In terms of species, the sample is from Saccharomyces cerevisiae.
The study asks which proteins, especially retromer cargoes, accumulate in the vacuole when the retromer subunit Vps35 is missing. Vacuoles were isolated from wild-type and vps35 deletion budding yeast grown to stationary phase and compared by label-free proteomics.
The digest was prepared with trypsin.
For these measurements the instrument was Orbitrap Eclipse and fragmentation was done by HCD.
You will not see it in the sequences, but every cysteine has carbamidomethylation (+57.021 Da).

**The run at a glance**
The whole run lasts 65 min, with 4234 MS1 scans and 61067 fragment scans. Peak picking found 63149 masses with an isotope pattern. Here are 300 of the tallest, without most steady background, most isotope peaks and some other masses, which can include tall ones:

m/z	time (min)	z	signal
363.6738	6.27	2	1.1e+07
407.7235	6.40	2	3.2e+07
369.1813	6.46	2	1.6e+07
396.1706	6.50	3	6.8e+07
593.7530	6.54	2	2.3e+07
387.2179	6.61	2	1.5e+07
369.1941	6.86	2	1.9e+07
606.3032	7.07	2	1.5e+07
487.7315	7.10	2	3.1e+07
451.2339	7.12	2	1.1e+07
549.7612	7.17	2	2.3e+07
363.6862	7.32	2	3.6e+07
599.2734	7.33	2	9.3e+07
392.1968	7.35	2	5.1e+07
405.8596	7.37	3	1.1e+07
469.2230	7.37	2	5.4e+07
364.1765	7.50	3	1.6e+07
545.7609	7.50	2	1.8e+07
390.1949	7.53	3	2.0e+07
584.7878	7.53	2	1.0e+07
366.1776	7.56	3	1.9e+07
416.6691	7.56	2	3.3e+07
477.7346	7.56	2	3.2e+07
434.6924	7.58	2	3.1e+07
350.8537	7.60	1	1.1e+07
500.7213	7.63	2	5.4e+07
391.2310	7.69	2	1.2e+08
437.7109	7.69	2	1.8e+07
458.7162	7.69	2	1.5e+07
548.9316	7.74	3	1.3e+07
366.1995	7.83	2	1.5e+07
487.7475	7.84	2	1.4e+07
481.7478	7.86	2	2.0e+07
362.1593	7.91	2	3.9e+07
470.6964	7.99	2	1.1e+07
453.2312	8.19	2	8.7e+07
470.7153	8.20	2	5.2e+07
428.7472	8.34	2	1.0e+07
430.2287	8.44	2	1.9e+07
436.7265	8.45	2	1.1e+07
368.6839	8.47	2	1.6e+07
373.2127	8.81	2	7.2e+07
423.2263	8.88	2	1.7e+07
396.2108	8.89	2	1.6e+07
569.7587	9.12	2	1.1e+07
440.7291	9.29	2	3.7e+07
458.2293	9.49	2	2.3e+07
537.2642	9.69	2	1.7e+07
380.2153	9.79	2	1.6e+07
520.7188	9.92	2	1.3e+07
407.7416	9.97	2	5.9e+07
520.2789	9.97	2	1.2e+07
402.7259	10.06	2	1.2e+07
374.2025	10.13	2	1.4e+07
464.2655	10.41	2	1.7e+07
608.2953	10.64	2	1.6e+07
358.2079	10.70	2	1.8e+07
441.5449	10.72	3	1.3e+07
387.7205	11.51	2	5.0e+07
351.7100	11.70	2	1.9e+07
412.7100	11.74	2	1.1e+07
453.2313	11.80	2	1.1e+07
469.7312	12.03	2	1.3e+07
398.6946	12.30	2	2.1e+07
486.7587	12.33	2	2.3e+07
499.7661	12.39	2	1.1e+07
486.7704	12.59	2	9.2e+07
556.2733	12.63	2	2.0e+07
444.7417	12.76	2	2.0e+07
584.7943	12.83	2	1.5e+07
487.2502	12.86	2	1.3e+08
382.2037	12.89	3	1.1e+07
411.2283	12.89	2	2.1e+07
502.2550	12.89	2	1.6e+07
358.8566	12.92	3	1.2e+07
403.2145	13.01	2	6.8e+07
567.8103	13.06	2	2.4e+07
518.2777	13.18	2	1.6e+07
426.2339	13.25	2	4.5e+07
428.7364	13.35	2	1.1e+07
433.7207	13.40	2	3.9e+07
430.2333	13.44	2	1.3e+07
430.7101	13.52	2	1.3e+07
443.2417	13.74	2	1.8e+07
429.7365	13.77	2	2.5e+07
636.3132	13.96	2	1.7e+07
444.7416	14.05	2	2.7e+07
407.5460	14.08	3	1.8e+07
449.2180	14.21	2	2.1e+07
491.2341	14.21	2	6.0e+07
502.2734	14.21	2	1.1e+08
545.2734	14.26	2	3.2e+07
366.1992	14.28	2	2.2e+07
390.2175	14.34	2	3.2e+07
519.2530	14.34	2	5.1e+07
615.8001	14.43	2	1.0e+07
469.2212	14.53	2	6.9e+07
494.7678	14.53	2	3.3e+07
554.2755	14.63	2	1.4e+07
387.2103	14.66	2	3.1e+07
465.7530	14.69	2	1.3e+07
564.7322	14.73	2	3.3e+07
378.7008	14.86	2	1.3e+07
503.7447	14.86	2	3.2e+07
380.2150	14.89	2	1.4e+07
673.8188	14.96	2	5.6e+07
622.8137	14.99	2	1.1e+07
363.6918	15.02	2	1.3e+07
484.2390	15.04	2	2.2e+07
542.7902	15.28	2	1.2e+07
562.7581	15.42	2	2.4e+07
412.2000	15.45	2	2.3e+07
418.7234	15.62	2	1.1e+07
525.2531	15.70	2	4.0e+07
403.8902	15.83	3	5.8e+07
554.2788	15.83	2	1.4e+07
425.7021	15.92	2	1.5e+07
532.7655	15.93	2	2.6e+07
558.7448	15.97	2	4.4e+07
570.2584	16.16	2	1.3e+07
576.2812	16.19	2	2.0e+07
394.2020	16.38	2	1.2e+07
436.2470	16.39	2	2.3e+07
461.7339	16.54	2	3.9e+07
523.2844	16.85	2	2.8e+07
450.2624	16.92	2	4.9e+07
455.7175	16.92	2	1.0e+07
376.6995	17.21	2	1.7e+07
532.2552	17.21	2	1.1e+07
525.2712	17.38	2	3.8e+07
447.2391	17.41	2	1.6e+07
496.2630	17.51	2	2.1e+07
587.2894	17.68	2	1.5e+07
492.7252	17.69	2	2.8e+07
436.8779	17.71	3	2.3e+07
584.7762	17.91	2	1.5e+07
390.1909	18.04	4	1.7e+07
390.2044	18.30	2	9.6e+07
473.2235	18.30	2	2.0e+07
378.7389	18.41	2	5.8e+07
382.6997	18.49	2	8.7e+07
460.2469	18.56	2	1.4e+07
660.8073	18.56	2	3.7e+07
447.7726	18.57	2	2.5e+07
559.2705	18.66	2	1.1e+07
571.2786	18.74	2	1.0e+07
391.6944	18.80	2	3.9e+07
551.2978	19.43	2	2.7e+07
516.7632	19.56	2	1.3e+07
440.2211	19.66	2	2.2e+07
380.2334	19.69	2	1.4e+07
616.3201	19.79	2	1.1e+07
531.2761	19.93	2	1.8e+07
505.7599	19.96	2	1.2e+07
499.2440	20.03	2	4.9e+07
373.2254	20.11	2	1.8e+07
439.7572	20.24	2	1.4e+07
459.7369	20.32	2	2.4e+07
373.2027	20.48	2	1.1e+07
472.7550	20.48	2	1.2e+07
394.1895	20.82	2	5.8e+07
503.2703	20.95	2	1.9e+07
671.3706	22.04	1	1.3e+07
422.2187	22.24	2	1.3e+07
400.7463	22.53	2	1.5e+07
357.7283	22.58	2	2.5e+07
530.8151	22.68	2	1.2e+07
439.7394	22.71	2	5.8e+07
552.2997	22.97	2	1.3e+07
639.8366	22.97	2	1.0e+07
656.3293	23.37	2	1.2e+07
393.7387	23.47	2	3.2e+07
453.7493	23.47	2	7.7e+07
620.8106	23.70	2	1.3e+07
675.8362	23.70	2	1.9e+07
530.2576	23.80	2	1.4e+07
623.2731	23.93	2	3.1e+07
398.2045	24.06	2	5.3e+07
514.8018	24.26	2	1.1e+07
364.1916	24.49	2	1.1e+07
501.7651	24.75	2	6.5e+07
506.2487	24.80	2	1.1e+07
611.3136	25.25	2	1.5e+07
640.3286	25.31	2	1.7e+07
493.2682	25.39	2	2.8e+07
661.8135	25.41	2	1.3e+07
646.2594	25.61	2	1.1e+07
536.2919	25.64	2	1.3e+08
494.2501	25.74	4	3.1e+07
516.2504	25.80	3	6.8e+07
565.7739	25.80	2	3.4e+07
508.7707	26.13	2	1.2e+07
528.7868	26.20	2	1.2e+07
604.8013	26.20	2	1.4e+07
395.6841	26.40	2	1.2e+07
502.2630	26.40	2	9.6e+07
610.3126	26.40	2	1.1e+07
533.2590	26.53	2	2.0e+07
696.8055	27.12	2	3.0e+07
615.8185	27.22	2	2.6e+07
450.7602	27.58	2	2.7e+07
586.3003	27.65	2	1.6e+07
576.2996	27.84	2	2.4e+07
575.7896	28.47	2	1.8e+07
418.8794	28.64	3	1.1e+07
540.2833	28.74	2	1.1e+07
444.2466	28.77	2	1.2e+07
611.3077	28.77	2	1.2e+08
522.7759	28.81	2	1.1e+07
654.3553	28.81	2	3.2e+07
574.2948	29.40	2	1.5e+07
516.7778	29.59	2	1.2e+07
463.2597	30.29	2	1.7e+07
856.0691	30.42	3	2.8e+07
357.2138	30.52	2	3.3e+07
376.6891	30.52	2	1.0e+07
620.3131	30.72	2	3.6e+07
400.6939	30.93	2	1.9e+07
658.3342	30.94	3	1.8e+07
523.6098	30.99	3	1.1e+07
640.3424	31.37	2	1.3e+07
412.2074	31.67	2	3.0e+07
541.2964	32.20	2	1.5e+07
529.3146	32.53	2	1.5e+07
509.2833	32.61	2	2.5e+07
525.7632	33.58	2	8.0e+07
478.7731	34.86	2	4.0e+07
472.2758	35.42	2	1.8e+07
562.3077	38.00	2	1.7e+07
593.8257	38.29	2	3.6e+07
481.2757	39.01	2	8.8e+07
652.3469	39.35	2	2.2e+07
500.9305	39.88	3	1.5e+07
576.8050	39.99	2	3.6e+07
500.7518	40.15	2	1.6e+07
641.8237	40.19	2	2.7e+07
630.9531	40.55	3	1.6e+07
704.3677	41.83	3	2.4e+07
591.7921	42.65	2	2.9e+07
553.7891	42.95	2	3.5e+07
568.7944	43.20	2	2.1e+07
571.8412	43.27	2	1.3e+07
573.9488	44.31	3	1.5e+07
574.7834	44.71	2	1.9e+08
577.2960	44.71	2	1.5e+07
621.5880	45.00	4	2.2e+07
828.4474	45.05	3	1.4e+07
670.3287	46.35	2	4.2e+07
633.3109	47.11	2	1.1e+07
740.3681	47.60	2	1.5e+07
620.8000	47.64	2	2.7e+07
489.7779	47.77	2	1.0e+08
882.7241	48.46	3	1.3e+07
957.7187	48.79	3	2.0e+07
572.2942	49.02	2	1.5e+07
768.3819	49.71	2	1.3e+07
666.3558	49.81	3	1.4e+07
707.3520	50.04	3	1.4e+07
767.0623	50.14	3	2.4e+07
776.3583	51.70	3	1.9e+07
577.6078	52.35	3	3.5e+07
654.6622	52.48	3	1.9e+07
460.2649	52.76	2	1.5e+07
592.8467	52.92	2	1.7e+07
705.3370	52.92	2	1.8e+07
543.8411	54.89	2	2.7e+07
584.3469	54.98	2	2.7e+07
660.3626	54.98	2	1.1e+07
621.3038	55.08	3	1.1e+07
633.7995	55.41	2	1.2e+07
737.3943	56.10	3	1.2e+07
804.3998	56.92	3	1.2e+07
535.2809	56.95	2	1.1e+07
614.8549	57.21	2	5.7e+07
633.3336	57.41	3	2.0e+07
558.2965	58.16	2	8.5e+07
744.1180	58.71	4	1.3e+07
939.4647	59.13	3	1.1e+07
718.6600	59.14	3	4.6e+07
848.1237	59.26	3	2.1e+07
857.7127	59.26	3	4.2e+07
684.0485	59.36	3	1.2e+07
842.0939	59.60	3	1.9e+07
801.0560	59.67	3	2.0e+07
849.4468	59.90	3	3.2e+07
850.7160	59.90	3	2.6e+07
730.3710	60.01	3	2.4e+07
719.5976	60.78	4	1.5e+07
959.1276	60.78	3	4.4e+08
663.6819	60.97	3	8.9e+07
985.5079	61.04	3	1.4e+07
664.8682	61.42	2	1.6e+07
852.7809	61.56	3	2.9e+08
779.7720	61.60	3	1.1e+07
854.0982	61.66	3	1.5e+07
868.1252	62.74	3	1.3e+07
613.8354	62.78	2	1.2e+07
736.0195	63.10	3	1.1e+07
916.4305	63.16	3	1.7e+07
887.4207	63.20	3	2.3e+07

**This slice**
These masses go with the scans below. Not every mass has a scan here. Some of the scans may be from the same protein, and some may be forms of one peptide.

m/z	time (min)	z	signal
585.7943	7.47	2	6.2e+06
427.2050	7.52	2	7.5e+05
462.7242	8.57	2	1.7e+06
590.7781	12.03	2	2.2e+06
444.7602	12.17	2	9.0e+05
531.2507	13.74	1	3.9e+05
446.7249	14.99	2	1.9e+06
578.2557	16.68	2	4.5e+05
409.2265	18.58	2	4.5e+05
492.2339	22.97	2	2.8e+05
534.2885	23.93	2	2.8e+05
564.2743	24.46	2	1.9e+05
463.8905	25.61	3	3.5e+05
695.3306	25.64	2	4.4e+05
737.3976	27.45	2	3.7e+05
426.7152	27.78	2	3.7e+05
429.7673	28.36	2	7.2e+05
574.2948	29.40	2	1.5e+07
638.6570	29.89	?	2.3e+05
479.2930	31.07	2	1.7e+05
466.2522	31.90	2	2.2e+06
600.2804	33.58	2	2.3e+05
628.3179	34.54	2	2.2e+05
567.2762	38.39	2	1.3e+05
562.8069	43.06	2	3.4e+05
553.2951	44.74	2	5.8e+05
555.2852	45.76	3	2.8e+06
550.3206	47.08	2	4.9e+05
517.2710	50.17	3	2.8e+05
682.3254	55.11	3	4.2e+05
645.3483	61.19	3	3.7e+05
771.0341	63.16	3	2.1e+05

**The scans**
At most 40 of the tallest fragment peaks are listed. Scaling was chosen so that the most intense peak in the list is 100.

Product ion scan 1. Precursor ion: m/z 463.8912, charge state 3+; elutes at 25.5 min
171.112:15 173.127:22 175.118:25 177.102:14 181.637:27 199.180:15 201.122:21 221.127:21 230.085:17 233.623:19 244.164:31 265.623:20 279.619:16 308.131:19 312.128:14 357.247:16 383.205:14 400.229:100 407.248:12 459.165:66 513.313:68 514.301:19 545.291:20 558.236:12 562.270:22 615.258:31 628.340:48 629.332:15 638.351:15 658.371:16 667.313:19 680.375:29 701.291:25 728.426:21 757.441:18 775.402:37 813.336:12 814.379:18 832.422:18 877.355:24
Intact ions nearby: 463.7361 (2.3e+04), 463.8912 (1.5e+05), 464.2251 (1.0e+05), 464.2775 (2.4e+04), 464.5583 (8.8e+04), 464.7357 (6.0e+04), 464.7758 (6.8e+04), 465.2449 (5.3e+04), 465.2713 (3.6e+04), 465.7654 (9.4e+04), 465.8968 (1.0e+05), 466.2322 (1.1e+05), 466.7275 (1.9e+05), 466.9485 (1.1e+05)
Fragment matches: 175.118: y1 +R, 400.229: y3 +PQ, 513.313: y4 +L, 628.340: y5 +D, 775.402: y6 +F, 832.422: y7 +G, 312.128: b3 +HSS, 459.165: b4 +M(+15.99), 230.085: b4++, 558.236: b5 +V, 279.619: b5++, 615.258: b6 +G, 308.131: b6++, 877.355: b8 +FD, 383.205: y3-NH3
ID: HSSM(+15.99)VGFDLPQR
Assignment confidence: 99%
Source protein: Phosphoglycerate kinase (PGK1, P00560)

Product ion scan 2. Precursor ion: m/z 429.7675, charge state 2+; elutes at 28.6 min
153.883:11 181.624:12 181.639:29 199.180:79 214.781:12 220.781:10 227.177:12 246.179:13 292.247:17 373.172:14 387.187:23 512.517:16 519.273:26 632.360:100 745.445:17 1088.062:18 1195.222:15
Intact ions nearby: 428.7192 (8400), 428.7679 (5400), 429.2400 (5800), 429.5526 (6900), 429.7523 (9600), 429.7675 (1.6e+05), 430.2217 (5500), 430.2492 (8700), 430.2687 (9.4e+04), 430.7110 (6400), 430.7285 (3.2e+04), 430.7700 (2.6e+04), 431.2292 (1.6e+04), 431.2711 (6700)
Fragment matches: 246.179: y2 +VK, 519.273: y5 +SDA, 632.360: y6 +L, 745.445: y7 +I, 227.177: b2 +LI, 199.180: a2, 373.172: internal-SDAV, 387.187: internal-LSDA
ID: LILSDAVK
Assignment confidence: 75%
Alternatives: IILGDLSK (10%)
Another sequence also explains some of the peaks.
Source protein: Carboxylic acid transporter protein homolog (JEN1, P36035), if the peptide is right

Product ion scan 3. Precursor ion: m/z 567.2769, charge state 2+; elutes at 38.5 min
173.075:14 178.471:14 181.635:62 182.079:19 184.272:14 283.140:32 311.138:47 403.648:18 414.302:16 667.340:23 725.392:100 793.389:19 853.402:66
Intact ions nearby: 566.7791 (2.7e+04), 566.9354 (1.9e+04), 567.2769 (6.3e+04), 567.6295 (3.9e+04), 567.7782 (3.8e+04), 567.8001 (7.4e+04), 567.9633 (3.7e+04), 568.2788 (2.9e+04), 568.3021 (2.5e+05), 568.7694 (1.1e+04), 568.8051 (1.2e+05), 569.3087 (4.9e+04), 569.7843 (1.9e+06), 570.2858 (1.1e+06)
Fragment matches: 182.079: y1 +Y, 667.340: b6, 853.402: b8 +AD
ID: HELSSLADVY
Assignment confidence: 75%
Source protein: Phosphoglycerate kinase (PGK1, P00560), if the peptide is right

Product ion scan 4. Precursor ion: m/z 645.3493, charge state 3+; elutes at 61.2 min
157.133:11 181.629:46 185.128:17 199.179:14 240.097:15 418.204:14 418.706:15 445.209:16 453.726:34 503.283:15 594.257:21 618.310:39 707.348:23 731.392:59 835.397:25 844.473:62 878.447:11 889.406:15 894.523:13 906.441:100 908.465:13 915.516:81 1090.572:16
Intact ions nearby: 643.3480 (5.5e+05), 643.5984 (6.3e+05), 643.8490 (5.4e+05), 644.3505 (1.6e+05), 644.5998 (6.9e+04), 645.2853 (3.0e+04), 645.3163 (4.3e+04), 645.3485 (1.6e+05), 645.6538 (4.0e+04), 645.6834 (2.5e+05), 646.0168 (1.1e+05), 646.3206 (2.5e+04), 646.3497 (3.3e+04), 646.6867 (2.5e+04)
Fragment matches: 503.283: y4, 618.310: y5 +D, 731.392: y6 +L, 844.473: y7 +L, 915.516: y8 +A, 594.257: b5, 707.348: b6 +I, 835.397: b7 +Q, 418.204: b7++, 906.441: b8 +A, 453.726: b8++, 1090.572: b10 +IA, 889.406: b8-NH3, 445.209: b8-NH3++, 878.447: a8, 157.133: internal-AI-CO, 185.128: internal-AI, 418.706: b7++ isotope
ID: NDNHIIQAIALLDQLDK
Assignment confidence: 99%
Source protein: Nucleolar protein 56 (NOP56, Q12460)

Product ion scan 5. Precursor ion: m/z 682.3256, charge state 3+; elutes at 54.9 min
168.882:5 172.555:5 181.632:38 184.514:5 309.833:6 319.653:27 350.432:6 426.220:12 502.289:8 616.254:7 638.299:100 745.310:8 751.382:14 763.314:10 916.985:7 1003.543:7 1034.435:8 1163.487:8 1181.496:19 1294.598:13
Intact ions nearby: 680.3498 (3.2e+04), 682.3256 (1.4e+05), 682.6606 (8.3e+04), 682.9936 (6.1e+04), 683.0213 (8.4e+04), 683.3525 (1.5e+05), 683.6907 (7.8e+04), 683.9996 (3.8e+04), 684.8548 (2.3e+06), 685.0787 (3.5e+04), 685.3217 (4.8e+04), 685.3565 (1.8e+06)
Fragment matches: 426.220: y3 +NHR, 638.299: y5 +PD, 319.653: y5++, 751.382: y6 +L, 616.254: b4, 763.314: b5 +F, 1034.435: b8 +PSS, 1181.496: b9 +F, 1294.598: b10 +L, 745.310: b5-H2O, 1163.487: b9-H2O
ID: EWYHFPSSFLLPDNHR
Assignment confidence: 90%
Source protein: Alpha-1,2-mannosyltransferase ALG9 (ALG9, P53868)

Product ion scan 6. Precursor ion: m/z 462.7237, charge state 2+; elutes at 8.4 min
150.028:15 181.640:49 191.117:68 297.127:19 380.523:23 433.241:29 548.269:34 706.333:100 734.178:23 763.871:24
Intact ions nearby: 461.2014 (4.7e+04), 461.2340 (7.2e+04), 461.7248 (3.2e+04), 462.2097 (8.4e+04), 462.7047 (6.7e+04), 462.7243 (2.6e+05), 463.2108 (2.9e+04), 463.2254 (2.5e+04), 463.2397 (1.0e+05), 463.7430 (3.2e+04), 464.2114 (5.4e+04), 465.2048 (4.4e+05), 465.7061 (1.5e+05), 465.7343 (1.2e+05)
Fragment matches: 433.241: y4, 548.269: y5 +D, 706.333: y7 +SA, 191.117: a2
ID: AFSADANTK
Assignment confidence: 90%
Source protein: Phosphoglycerate kinase (PGK1, P00560)

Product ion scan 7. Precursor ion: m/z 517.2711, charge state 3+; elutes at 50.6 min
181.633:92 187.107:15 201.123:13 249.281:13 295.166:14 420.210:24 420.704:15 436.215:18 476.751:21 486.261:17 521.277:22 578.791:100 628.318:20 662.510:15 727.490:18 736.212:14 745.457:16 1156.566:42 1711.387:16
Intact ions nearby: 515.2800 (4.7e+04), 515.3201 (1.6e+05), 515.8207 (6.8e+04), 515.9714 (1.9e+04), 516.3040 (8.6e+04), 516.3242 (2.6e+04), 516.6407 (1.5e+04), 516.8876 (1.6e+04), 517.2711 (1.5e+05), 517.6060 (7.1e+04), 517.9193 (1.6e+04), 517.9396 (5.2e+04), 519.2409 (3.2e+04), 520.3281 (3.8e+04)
Fragment matches: 295.166: y2 +YI, 521.277: b9++, 1156.566: b10 +D, 578.791: b10++, 628.318: b11++ +V, 420.210: b7-H2O++, 420.704: b7-NH3++, 476.751: b8-H2O++, 201.123: internal-LS
ID: FRHELSSLADVYI
Assignment confidence: 75%
Source protein: Phosphoglycerate kinase (PGK1, P00560), if the peptide is right

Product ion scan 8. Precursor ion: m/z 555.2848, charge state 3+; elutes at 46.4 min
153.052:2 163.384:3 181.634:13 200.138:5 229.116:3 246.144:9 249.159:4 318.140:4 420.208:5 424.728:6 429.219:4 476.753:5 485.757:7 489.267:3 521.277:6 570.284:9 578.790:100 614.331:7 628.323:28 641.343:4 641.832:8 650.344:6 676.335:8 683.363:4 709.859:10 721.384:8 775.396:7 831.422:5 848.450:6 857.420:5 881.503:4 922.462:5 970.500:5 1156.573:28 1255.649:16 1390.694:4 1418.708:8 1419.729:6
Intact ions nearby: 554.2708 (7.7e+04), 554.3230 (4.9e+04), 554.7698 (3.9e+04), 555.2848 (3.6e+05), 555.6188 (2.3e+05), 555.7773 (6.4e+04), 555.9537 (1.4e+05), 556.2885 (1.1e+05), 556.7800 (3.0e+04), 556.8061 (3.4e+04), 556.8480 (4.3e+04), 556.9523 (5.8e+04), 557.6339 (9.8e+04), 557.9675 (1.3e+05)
Fragment matches: 246.144: y2 +IN, 570.284: b4, 683.363: b5 +L, 857.420: b7 +SS, 429.219: b7++, 970.500: b8 +L, 485.757: b8++, 521.277: b9++ +A, 1156.573: b10 +D, 578.790: b10++, 1255.649: b11 +V, 628.323: b11++, 1418.708: b12 +Y, 709.859: b12++, 229.116: y2-NH3, 676.335: y6-H2O, 420.208: b7-H2O++, 476.753: b8-H2O++
ID: FRHELSSLADVYIN
Assignment confidence: 99%
Source protein: Phosphoglycerate kinase (PGK1, P00560)

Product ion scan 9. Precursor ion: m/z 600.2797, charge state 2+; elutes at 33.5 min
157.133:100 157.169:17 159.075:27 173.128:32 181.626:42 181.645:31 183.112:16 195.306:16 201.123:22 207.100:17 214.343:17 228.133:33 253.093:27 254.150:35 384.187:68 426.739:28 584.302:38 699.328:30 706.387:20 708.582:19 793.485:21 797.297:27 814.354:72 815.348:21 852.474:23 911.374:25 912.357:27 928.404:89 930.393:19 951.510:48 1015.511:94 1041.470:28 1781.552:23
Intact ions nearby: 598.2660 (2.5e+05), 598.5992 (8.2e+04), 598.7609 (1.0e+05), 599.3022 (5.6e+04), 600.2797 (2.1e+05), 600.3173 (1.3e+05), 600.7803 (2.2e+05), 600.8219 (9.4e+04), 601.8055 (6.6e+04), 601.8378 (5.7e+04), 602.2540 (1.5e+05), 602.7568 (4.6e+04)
Fragment matches: 384.187: y3 +HDL, 584.302: y5 +SL, 699.328: y6 +D, 814.354: y7 +D, 928.404: y8 +N, 159.075: b2 +AS, 911.374: y8-NH3, 254.150: b3-H2O
ID: ASLNDDSLHDL
Assignment confidence: 99%
Source protein: Nucleolar protein 56 (NOP56, Q12460)

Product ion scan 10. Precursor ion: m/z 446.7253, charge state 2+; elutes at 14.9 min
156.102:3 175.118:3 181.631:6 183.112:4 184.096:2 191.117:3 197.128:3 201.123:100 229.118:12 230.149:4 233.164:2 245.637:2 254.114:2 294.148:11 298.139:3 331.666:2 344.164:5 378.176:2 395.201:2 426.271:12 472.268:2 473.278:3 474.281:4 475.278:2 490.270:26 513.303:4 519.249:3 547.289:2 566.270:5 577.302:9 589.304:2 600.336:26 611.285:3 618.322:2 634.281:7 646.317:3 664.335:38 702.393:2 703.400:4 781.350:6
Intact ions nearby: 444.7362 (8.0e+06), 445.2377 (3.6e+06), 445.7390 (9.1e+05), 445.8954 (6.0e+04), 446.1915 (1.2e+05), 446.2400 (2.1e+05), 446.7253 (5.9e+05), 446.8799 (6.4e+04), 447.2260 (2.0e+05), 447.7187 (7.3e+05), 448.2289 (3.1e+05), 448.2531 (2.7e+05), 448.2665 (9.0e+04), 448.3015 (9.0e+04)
Fragment matches: 294.148: y2 +M(+15.99)K, 490.270: y4 +PV, 245.637: y4++, 577.302: y5 +S, 664.335: y6 +S, 229.118: b2 +DL, 230.149: y2-CH4SO, 426.271: y4-CH4SO, 513.303: y5-CH4SO, 600.336: y6-CH4SO, 646.317: y6-H2O, 298.139: b3-H2O, 201.123: a2, 197.128: internal-PV, 344.164: internal-PVM(+15.99)
ID: DLSSPVM(+15.99)K
Assignment confidence: 95%
Source protein: Carboxylic acid transporter protein homolog (JEN1, P36035)

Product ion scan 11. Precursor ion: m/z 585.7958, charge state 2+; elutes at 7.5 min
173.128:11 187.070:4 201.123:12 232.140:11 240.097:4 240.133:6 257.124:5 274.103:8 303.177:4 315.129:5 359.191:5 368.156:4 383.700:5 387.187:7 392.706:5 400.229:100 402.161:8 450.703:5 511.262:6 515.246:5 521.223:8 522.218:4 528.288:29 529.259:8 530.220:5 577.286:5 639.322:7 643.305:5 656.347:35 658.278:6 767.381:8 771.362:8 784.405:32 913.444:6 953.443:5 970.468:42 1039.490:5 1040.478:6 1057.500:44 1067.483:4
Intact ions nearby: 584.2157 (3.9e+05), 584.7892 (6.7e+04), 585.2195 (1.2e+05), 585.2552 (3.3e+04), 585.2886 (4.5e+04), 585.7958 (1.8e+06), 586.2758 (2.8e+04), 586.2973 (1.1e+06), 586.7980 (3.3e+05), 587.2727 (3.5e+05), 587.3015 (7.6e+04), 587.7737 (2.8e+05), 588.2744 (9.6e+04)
Fragment matches: 232.140: y2 +GR, 303.177: y3 +A, 400.229: y4 +P, 528.288: y5 +Q, 656.347: y6 +Q, 784.405: y7 +Q, 392.706: y7++, 913.444: y8 +E, 970.468: y9 +G, 1057.500: y10 +S, 529.259: y10++, 201.123: b2 +IS, 387.187: b4 +GE, 515.246: b5 +Q, 643.305: b6 +Q, 771.362: b7 +Q, 511.262: y5-NH3, 639.322: y6-NH3, 767.381: y7-NH3, 953.443: y9-NH3, 1039.490: y10-H2O, 1040.478: y10-NH3, 240.133: b3-H2O, 173.128: a2, 359.191: a4, 577.286: p-NH3++, 187.070: internal-GE, 257.124: internal-QQ, 274.103: internal-SGE, 315.129: internal-GEQ, 402.161: internal-SGEQ
ID: ISGEQQQPAGR
Assignment confidence: 99%
Source protein: Carboxylic acid transporter protein homolog (JEN1, P36035)

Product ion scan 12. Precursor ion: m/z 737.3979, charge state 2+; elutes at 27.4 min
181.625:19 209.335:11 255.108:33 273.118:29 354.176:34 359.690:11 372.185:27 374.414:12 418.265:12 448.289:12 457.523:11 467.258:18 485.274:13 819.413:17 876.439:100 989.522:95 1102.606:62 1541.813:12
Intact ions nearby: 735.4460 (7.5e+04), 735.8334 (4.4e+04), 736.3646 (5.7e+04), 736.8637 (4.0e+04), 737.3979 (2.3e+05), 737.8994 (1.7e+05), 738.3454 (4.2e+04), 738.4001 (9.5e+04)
Fragment matches: 418.265: y4, 819.413: y9, 876.439: y10 +G, 989.522: y11 +I, 1102.606: y12 +I, 273.118: b3 +GNT, 372.185: b4 +V, 485.274: b5 +I, 255.108: b3-H2O, 354.176: b4-H2O, 467.258: b5-H2O
ID: GNTVIIGGGDTATVAK
Assignment confidence: 90%
Source protein: Phosphoglycerate kinase (PGK1, P00560)

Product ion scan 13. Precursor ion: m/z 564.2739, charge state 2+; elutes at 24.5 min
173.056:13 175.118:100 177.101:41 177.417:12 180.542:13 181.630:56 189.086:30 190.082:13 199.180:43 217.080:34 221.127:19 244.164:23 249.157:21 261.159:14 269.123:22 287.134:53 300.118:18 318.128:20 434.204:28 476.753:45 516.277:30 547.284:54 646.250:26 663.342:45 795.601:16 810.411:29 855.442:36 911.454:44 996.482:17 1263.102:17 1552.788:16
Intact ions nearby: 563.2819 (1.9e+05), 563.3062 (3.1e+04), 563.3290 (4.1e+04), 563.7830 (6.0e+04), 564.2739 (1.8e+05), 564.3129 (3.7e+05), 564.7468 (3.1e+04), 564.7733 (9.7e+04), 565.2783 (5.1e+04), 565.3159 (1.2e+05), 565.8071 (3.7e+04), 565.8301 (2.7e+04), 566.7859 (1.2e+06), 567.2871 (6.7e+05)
Fragment matches: 244.164: y2 +PK, 516.277: y5 +TGN, 663.342: y6 +F, 810.411: y7 +F, 911.454: y8 +T, 217.080: b2 +SE, 318.128: b3 +T, 300.118: b3-H2O, 189.086: a2, 269.123: internal-GNP
ID: SETFFTGNPK
Assignment confidence: 90%
Source protein: Chitin synthase regulator SKT5 (SKT5, P34226)

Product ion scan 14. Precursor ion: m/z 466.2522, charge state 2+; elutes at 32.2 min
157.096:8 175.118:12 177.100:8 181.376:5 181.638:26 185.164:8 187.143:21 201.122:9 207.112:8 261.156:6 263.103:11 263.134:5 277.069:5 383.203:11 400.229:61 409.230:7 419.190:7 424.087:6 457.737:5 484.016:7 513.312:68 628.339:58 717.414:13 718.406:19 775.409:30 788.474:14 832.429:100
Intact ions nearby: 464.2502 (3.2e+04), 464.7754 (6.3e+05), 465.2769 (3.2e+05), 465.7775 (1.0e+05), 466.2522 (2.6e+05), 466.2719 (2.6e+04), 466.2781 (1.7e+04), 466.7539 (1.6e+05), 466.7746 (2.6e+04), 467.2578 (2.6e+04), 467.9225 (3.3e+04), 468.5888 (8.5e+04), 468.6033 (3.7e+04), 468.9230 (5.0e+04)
Relative to scan 1, this peptide measures about 458.16 Da lighter. Recurring here: that scan's y1, y3, y4, y5, y6 and y7. Shifted by that mass: scan 1's b6 to 157.096 (b2 here), b8 to 419.190 (b4 here).
Fragment matches: 175.118: y1 +R, 400.229: y3 +PQ, 513.312: y4 +L, 628.339: y5 +D, 775.409: y6 +F, 832.429: y7 +G, 157.096: b2 +VG, 419.190: b4 +FD, 383.203: y3-NH3, 457.737: p-NH3++, 263.103: internal-FD
ID: VGFDLPQR
Assignment confidence: 99%
Source protein: Phosphoglycerate kinase (PGK1, P00560)

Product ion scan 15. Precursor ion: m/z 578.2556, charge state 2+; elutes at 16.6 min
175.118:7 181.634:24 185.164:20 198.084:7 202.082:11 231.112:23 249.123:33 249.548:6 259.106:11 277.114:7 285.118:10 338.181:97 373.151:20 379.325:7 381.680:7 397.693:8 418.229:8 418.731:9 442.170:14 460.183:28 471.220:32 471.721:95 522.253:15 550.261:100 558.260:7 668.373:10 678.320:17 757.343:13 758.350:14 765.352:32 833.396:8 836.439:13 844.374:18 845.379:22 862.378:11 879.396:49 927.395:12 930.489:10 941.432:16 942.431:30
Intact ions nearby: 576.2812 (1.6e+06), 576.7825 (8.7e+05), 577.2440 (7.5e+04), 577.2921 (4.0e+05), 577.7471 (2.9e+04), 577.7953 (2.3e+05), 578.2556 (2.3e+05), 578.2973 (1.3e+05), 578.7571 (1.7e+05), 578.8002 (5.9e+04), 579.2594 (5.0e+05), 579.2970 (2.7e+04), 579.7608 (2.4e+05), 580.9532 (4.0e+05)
Fragment matches: 175.118: y1 +R, 338.181: y2 +Y, 550.261: y4 +PD, 678.320: y5 +Q, 765.352: y6 +S, 879.396: y7 +N, 277.114: b2 +EF, 259.106: b2-H2O, 373.151: b3-H2O, 460.183: b4-H2O, 249.123: a2, 202.082: internal-NS
ID: EFNSQPDYR
Assignment confidence: 99%
Source protein: Ketol-acid reductoisomerase, mitochondrial (ILV5, P06168)

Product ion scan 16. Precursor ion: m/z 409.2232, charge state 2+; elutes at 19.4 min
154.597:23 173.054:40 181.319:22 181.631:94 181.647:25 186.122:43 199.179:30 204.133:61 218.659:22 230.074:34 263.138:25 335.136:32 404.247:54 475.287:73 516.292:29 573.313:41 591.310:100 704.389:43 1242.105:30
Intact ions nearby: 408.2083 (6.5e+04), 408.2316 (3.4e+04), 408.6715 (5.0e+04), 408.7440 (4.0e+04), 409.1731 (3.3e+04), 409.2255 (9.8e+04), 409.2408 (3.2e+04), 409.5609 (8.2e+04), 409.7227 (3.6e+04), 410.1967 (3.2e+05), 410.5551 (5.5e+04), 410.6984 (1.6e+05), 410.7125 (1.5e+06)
Fragment matches: 204.133: y2 +GK, 404.247: y4 +SI, 475.287: y5 +A, 173.054: b2 +DG, 230.074: b3 +G, 186.122: y2-H2O
ID: DGGLASIGK
Assignment confidence: 99%
Source protein: Chitin synthase regulator SKT5 (SKT5, P34226)

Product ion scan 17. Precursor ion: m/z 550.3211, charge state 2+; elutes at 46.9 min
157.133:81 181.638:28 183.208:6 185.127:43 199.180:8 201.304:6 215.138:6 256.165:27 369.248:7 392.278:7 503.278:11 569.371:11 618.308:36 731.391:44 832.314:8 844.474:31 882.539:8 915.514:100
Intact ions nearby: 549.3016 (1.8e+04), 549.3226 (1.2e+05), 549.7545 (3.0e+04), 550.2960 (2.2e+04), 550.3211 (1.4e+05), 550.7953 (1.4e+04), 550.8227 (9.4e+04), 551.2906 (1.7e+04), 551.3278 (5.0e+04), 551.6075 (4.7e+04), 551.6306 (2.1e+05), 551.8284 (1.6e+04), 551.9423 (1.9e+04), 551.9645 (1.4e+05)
Compared with scan 4, this peptide measures about 834.40 Da lighter. Recurring here: scan 4's y4, y5, y6, y7 and y8.
Fragment matches: 503.278: y4, 618.308: y5 +D, 731.391: y6 +L, 844.474: y7 +L, 915.514: y8 +A, 185.127: b2 +AI, 256.165: b3 +A, 369.248: b4 +L, 157.133: a2
ID: AIALLDQLDK
Assignment confidence: 99%
Source protein: Nucleolar protein 56 (NOP56, Q12460)

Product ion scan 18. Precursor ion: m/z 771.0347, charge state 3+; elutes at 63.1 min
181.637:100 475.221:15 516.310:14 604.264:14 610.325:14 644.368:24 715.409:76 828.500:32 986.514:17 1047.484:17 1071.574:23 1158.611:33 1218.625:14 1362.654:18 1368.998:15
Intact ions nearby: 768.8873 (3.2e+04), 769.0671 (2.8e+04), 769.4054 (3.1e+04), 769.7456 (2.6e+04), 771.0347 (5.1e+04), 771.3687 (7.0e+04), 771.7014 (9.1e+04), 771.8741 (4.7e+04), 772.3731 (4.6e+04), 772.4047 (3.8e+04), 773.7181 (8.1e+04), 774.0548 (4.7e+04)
Fragment matches: 516.310: y4, 644.368: y5 +Q, 715.409: y6 +A, 828.500: y7 +L, 1071.574: y9 +NE, 1158.611: y10 +S, 475.221: internal-PYVD
ID: EEFPYVDCISNELAQDLIR
Assignment confidence: 90%
Source protein: Nucleolar protein 56 (NOP56, Q12460)

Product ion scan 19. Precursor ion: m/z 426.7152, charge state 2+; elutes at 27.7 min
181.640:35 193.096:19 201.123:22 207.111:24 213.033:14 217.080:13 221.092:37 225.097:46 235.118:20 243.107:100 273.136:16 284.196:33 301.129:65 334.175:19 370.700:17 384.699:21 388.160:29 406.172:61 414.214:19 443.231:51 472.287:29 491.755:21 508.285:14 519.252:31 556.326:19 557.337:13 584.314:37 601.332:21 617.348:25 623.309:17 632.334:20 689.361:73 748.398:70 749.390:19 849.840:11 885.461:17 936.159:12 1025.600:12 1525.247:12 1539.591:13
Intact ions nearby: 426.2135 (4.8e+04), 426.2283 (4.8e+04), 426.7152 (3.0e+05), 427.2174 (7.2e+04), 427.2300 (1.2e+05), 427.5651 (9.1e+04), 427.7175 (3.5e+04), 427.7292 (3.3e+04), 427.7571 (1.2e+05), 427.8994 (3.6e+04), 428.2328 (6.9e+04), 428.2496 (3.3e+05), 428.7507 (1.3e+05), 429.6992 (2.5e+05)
Fragment matches: 243.107: y2 +HS, 406.172: y3 +Y, 519.252: y4 +I, 632.334: y5 +L, 689.361: y6 +G, 221.092: b2 +YG, 334.175: b3 +L, 225.097: y2-H2O, 388.160: y3-H2O, 193.096: a2, 284.196: internal-GLI, 414.214: internal-IYH
ID: YGLIYHS
Assignment confidence: 99%
Source protein: Nucleolar protein 56 (NOP56, Q12460)

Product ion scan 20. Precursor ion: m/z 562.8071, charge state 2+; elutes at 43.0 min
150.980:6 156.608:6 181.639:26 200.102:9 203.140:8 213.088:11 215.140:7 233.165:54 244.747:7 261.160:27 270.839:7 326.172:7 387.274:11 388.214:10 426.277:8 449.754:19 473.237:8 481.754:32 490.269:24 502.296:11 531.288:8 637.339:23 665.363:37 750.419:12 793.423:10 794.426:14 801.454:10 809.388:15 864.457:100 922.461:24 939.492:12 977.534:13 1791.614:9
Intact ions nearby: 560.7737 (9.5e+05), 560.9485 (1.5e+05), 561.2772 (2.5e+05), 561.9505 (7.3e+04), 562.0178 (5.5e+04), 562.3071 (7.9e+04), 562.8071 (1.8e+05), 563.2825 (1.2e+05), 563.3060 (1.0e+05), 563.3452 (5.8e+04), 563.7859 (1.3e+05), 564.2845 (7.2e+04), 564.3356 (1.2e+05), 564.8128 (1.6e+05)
Fragment matches: 387.274: y3 +VLR, 502.296: y4 +D, 665.363: y5 +Y, 793.423: y6 +Q, 864.457: y7 +A, 977.534: y8 +L, 261.160: b2 +FL, 388.214: y6-H2O++, 233.165: a2, 200.102: internal-AQ
ID: FLAQYDVLR
Assignment confidence: 99%
Source protein: Ketol-acid reductoisomerase, mitochondrial (ILV5, P06168)

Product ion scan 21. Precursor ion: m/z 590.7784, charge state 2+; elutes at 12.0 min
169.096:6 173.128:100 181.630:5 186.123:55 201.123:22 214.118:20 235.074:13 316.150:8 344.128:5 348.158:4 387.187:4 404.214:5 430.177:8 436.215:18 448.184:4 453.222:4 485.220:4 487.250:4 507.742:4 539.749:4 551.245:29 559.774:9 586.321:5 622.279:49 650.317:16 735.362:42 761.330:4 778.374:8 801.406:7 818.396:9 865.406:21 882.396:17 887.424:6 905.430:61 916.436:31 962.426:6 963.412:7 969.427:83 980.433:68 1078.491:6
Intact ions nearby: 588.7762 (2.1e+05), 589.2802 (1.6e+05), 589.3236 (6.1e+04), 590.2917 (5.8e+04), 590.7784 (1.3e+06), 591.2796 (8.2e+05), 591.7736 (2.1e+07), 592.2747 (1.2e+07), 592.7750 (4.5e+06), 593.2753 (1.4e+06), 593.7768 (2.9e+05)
Fragment matches: 404.214: y3 +QEK, 551.245: y4 +M(+15.99), 650.317: y5 +V, 778.374: y6 +Q, 865.406: y7 +S, 980.433: y8 +D, 201.123: b2 +SI, 316.150: b3 +D, 387.187: y3-NH3, 487.250: y4-CH4SO, 586.321: y5-CH4SO, 801.406: y7-CH4SO, 916.436: y8-CH4SO, 962.426: y8-H2O, 963.412: y8-NH3, 173.128: a2
ID: SIDSQVM(+15.99)QEK
Assignment confidence: 99%
Source protein: Serine/threonine-protein kinase ENV7 (ENV7, Q12003)

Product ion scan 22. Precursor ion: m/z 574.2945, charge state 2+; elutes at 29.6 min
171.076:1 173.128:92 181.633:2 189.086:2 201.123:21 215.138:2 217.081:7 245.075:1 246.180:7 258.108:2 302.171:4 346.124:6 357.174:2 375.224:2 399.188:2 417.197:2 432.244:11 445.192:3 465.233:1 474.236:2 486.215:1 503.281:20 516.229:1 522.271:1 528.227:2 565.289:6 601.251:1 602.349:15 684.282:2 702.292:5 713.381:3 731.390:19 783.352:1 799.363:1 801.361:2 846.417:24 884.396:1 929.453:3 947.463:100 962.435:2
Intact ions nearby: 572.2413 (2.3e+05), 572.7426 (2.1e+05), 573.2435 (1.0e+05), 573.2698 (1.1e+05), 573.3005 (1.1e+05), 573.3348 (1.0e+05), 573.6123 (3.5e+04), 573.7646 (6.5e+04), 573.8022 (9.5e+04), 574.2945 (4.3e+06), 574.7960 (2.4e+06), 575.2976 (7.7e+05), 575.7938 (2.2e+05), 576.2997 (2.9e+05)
Fragment matches: 375.224: y3 +LDK, 731.390: y6 +IEN, 947.463: y8 +SE, 474.236: y8++, 201.123: b2 +LS, 417.197: b4 +SE, 713.381: y6-H2O, 929.453: y8-H2O, 465.233: y8-H2O++, 399.188: b4-H2O, 173.128: a2, 565.289: p-H2O++, 189.086: internal-SE-CO, 217.081: internal-SE, 357.174: internal-IEN, 486.215: internal-EIEN
ID: LSSEIENLDK
Assignment confidence: 75%
Alternatives: LSSEEINLDK (10%)
The order of two neighbouring residues is in doubt.
Source protein: Protein MLP2 (MLP2, P40457), if the peptide is right

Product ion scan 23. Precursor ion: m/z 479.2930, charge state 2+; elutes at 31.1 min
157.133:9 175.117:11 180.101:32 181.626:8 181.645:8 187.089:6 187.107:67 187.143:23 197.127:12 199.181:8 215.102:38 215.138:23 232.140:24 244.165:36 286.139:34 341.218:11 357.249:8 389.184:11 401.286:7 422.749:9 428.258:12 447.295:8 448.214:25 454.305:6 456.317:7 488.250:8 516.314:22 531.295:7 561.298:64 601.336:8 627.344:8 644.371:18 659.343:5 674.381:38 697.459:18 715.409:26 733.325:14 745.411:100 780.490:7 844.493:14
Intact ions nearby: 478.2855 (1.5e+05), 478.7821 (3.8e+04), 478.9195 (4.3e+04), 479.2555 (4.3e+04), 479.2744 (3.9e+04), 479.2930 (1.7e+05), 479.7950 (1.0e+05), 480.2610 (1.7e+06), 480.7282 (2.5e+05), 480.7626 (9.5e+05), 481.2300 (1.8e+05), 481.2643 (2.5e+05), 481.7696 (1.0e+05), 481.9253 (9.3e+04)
Fragment matches: 244.165: y2 +PK, 357.249: y3 +L, 456.317: y4 +V, 697.459: y6 +QI, 844.493: y7 +M(+15.99), 422.749: y7++, 389.184: b3 +IM(+15.99)Q, 601.336: b5 +IV, 197.127: b2-CH4SO, 447.295: p-CH4SO++
ID: IM(+15.99)QIVLPK
Assignment confidence: 90%
Source protein: Alpha-1,2-mannosyltransferase ALG9 (ALG9, P53868)

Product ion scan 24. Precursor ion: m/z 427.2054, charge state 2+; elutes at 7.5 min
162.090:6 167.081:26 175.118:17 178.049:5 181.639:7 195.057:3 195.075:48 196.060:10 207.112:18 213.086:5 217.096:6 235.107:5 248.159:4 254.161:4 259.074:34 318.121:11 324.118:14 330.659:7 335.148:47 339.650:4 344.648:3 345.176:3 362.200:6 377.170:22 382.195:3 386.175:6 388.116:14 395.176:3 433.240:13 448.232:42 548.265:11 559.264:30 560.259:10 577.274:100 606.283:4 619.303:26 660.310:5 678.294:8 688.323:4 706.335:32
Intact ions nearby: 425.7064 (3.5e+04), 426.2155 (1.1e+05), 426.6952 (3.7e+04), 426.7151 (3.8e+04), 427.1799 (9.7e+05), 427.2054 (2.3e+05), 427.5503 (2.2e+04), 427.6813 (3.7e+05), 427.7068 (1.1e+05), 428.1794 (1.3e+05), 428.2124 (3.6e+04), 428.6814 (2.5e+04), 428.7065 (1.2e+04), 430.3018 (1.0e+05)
Against scan 6, the neutral mass is about 71.04 Da lighter. The peaks in common include that scan's y4, y5 and y7.
Fragment matches: 248.159: y2 +TK, 362.200: y3 +N, 433.240: y4 +A, 548.265: y5 +D, 619.303: y6 +A, 706.335: y7 +S, 235.107: b2 +FS, 345.176: y3-NH3, 688.323: y7-H2O, 217.096: b2-H2O, 207.112: a2
ID: FSADANTK
Assignment confidence: 99%
Source protein: Phosphoglycerate kinase (PGK1, P00560)

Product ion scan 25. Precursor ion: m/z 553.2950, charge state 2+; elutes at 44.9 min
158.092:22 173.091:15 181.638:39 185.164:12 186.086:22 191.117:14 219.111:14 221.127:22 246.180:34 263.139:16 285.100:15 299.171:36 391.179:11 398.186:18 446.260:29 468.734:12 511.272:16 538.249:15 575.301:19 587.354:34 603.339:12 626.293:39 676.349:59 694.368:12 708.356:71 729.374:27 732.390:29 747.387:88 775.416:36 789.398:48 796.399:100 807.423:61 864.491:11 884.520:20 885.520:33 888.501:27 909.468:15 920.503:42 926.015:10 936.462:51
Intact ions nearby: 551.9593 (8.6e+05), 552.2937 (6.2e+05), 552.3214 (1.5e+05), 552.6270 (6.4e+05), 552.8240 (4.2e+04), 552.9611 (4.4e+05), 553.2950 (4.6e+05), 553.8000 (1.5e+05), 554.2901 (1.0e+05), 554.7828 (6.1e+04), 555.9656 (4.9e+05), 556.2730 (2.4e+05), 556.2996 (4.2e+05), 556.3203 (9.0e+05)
Fragment matches: 391.179: y3 +DEK, 538.249: y4 +F, 708.356: y6 +GL, 807.423: y7 +V, 920.503: y8 +L, 186.086: b2 +NA, 299.171: b3 +L, 158.092: a2
ID: NALVGLFDEK
Assignment confidence: 99%
Source protein: Inner nuclear membrane protein SRC1 (SRC1, Q03707)
Probable co-eluting peptide: M(+15.99)HLIDLGIATEAEVK [z=3] - 246.180: y2, 285.100: b2, 398.186: b3, 446.260: y4, 575.301: y5, 626.293: b5, 676.349: y6, 747.387: y7, 796.399: b7

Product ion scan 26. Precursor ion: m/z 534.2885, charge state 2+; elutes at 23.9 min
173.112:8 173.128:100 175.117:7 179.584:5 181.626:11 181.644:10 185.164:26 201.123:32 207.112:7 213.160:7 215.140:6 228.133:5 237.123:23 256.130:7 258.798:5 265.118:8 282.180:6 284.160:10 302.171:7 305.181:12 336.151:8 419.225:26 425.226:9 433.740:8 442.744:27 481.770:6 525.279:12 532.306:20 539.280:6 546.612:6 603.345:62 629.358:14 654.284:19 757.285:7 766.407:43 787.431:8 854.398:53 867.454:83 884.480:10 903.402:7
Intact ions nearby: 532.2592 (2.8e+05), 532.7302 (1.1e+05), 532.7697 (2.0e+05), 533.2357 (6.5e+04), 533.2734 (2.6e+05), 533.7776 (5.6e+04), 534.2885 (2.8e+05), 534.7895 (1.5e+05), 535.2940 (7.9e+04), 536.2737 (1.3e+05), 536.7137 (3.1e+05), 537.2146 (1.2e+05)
Fragment matches: 305.181: y3 +TGK, 419.225: y4 +N, 532.306: y5 +I, 603.345: y6 +A, 766.407: y7 +Y, 867.454: y8 +T, 201.123: b2 +SL, 302.171: b3 +T, 425.226: y8-H2O++, 481.770: y9-H2O++, 284.160: b3-H2O, 173.128: a2, 525.279: p-H2O++, 215.140: internal-LT, 228.133: internal-IN, 237.123: internal-TY-CO, 265.118: internal-TY, 336.151: internal-TYA
ID: SLTYAINTGK
Assignment confidence: 99%
Source protein: Serine/threonine-protein kinase ENV7 (ENV7, Q12003)

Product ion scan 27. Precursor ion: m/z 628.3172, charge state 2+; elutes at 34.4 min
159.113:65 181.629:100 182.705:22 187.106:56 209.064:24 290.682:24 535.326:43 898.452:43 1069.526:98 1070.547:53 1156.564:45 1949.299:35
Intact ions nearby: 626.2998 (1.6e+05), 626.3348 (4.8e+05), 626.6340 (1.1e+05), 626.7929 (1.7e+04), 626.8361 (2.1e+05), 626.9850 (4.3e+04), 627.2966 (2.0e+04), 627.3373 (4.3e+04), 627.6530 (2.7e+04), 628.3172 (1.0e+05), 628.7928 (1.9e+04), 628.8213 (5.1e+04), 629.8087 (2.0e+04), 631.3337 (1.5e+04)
Fragment matches: 535.326: y4, 898.452: y7 +SFE, 1069.526: y9 +GN, 1156.564: y10 +S, 187.106: b2 +VS, 159.113: a2
ID: VSGNSFEFIQK
Assignment confidence: 90%
Source protein: Inner nuclear membrane protein SRC1 (SRC1, Q03707)

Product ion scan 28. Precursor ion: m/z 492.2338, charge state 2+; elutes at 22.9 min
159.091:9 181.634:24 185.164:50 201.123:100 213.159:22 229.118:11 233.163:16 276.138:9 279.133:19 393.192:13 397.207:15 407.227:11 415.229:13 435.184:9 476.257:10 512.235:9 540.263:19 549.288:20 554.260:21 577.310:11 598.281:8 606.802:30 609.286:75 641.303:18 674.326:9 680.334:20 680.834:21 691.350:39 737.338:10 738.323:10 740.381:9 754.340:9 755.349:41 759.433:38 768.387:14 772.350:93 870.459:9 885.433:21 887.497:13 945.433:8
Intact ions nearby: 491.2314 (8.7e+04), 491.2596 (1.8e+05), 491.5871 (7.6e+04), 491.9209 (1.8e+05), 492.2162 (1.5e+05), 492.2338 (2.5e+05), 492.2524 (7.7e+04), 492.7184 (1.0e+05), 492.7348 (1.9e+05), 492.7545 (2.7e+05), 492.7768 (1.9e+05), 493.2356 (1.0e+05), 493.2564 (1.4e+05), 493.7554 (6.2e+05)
Fragment matches: 393.192: y3 +AM(+15.99)R, 540.263: y4 +F, 641.303: y5 +T, 755.349: y6 +N, 229.118: b2 +DI, 476.257: y4-CH4SO, 577.310: y5-CH4SO, 691.350: y6-CH4SO, 737.338: y6-H2O, 738.323: y6-NH3, 201.123: a2
ID: DINTFAM(+15.99)R
Assignment confidence: 99%
Source protein: Nucleolar protein 56 (NOP56, Q12460)

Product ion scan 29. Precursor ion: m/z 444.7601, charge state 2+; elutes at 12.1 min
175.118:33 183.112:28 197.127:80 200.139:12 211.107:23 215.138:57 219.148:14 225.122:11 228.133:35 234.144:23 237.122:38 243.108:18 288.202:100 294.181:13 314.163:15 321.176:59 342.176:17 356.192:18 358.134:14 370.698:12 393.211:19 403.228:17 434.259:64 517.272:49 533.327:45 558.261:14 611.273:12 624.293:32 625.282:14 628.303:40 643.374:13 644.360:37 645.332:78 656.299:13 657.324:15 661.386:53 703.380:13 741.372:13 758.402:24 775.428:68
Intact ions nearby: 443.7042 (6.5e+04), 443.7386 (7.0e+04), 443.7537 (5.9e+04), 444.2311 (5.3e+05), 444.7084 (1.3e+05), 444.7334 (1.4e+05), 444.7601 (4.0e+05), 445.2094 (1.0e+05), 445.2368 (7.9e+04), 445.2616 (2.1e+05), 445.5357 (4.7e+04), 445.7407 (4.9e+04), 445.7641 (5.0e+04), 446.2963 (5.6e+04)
Fragment matches: 234.144: y2 +SK, 321.176: y3 +S, 434.259: y4 +L, 533.327: y5 +V, 661.386: y6 +Q, 775.428: y7 +N, 228.133: b2 +LN, 356.192: b3 +Q, 643.374: y6-H2O, 644.360: y6-NH3, 758.402: y7-NH3, 211.107: b2-NH3, 200.139: a2, 342.176: internal-NQV
ID: LNQVLSSK
Assignment confidence: 99%
Source protein: Serine/threonine-protein kinase ENV7 (ENV7, Q12003)

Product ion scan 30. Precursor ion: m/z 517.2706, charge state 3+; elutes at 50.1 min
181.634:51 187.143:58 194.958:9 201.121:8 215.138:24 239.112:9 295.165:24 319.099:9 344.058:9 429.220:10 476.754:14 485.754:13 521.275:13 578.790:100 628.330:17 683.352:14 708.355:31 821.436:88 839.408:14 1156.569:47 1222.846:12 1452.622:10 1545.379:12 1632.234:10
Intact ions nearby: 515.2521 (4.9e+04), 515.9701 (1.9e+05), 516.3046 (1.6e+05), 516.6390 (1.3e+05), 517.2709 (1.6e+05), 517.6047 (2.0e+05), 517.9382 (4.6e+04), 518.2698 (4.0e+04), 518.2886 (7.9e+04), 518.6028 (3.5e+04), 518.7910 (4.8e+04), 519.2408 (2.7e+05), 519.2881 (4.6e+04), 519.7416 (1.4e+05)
Relative to scan 8, the neutral mass is about 114.04 Da lighter. Shared peaks include scan 8's b5, b7++, b8++, b9++, b10, b10++ and b11++.
Fragment matches: 295.165: y2 +YI, 683.352: b5, 429.220: b7++ +SS, 485.754: b8++ +L, 521.275: b9++ +A, 1156.569: b10 +D, 578.790: b10++, 628.330: b11++ +V, 839.408: b7-H2O, 476.754: b8-H2O++, 201.121: internal-LS
ID: FRHELSSLADVYI
Assignment confidence: 99%
Source protein: Phosphoglycerate kinase (PGK1, P00560)

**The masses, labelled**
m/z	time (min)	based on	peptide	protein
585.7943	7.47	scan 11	ISGEQQQPAGR	JEN1
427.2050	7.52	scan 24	FSADANTK	PGK1
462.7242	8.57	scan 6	AFSADANTK	PGK1
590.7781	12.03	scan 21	SIDSQVM(+15.99)QEK	ENV7
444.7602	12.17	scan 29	LNQVLSSK	ENV7
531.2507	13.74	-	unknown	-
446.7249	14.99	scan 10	DLSSPVM(+15.99)K	JEN1
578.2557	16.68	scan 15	EFNSQPDYR	ILV5
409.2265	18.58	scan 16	DGGLASIGK	SKT5
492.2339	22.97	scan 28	DINTFAM(+15.99)R	NOP56
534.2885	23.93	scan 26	SLTYAINTGK	ENV7
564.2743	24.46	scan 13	SETFFTGNPK	SKT5
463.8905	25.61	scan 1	HSSM(+15.99)VGFDLPQR	PGK1
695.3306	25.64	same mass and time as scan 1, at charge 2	HSSM(+15.99)VGFDLPQR	PGK1
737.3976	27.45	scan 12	GNTVIIGGGDTATVAK	PGK1
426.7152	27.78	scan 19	YGLIYHS	NOP56
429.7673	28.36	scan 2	LILSDAVK (uncertain)	JEN1, if the peptide is right
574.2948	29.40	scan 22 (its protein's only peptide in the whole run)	LSSEIENLDK (uncertain)	MLP2, if the peptide is right (rests on one peptide)
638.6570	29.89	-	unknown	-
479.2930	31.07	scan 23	IM(+15.99)QIVLPK	ALG9
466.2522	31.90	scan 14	VGFDLPQR	PGK1
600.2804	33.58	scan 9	ASLNDDSLHDL	NOP56
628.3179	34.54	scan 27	VSGNSFEFIQK	SRC1
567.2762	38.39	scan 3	HELSSLADVY (uncertain)	PGK1, if the peptide is right
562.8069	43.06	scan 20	FLAQYDVLR	ILV5
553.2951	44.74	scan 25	NALVGLFDEK	SRC1
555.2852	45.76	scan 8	FRHELSSLADVYIN	PGK1
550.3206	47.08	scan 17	AIALLDQLDK	NOP56
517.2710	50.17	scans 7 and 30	FRHELSSLADVYI	PGK1
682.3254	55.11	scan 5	EWYHFPSSFLLPDNHR	ALG9
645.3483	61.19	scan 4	NDNHIIQAIALLDQLDK	NOP56
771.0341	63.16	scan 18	EEFPYVDCISNELAQDLIR	NOP56

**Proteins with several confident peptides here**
- Scans 1, 6, 8, 12, 14, 24 and 30: 7 peptides of Phosphoglycerate kinase (PGK1, P00560). These scans cover residues 148-161, 171-182, 289-297 and 364-379 of its 416 residues. Scans 3 and 7 may belong here too.
- Scans 4, 9, 17, 18, 19 and 28: 6 peptides of Nucleolar protein 56 (NOP56, Q12460). These scans cover residues 111-129, 170-194, 227-237 and 355-361 of its 504 residues.
- Scans 5 and 23: 2 peptides of Alpha-1,2-mannosyltransferase ALG9 (ALG9, P53868). These scans cover residues 403-418 and 524-531 of its 555 residues.
- Scans 10 and 11: 2 peptides of Carboxylic acid transporter protein homolog (JEN1, P36035). These scans cover residues 10-20 and 562-569 of its 616 residues. Scan 2 may belong here too.
- Scans 13 and 16: 2 peptides of Chitin synthase regulator SKT5 (SKT5, P34226). These scans cover residues 545-553 and 588-597 of its 696 residues.
- Scans 15 and 20: 2 peptides of Ketol-acid reductoisomerase, mitochondrial (ILV5, P06168). These scans cover residues 271-279 and 357-365 of its 395 residues.
- Scans 21, 26 and 29: 3 peptides of Serine/threonine-protein kinase ENV7 (ENV7, Q12003). These scans cover residues 100-109, 275-282 and 312-321 of its 364 residues.
- Scans 25 and 27: 2 peptides of Inner nuclear membrane protein SRC1 (SRC1, Q03707). These scans cover residues 40-49 and 494-504 of its 834 residues.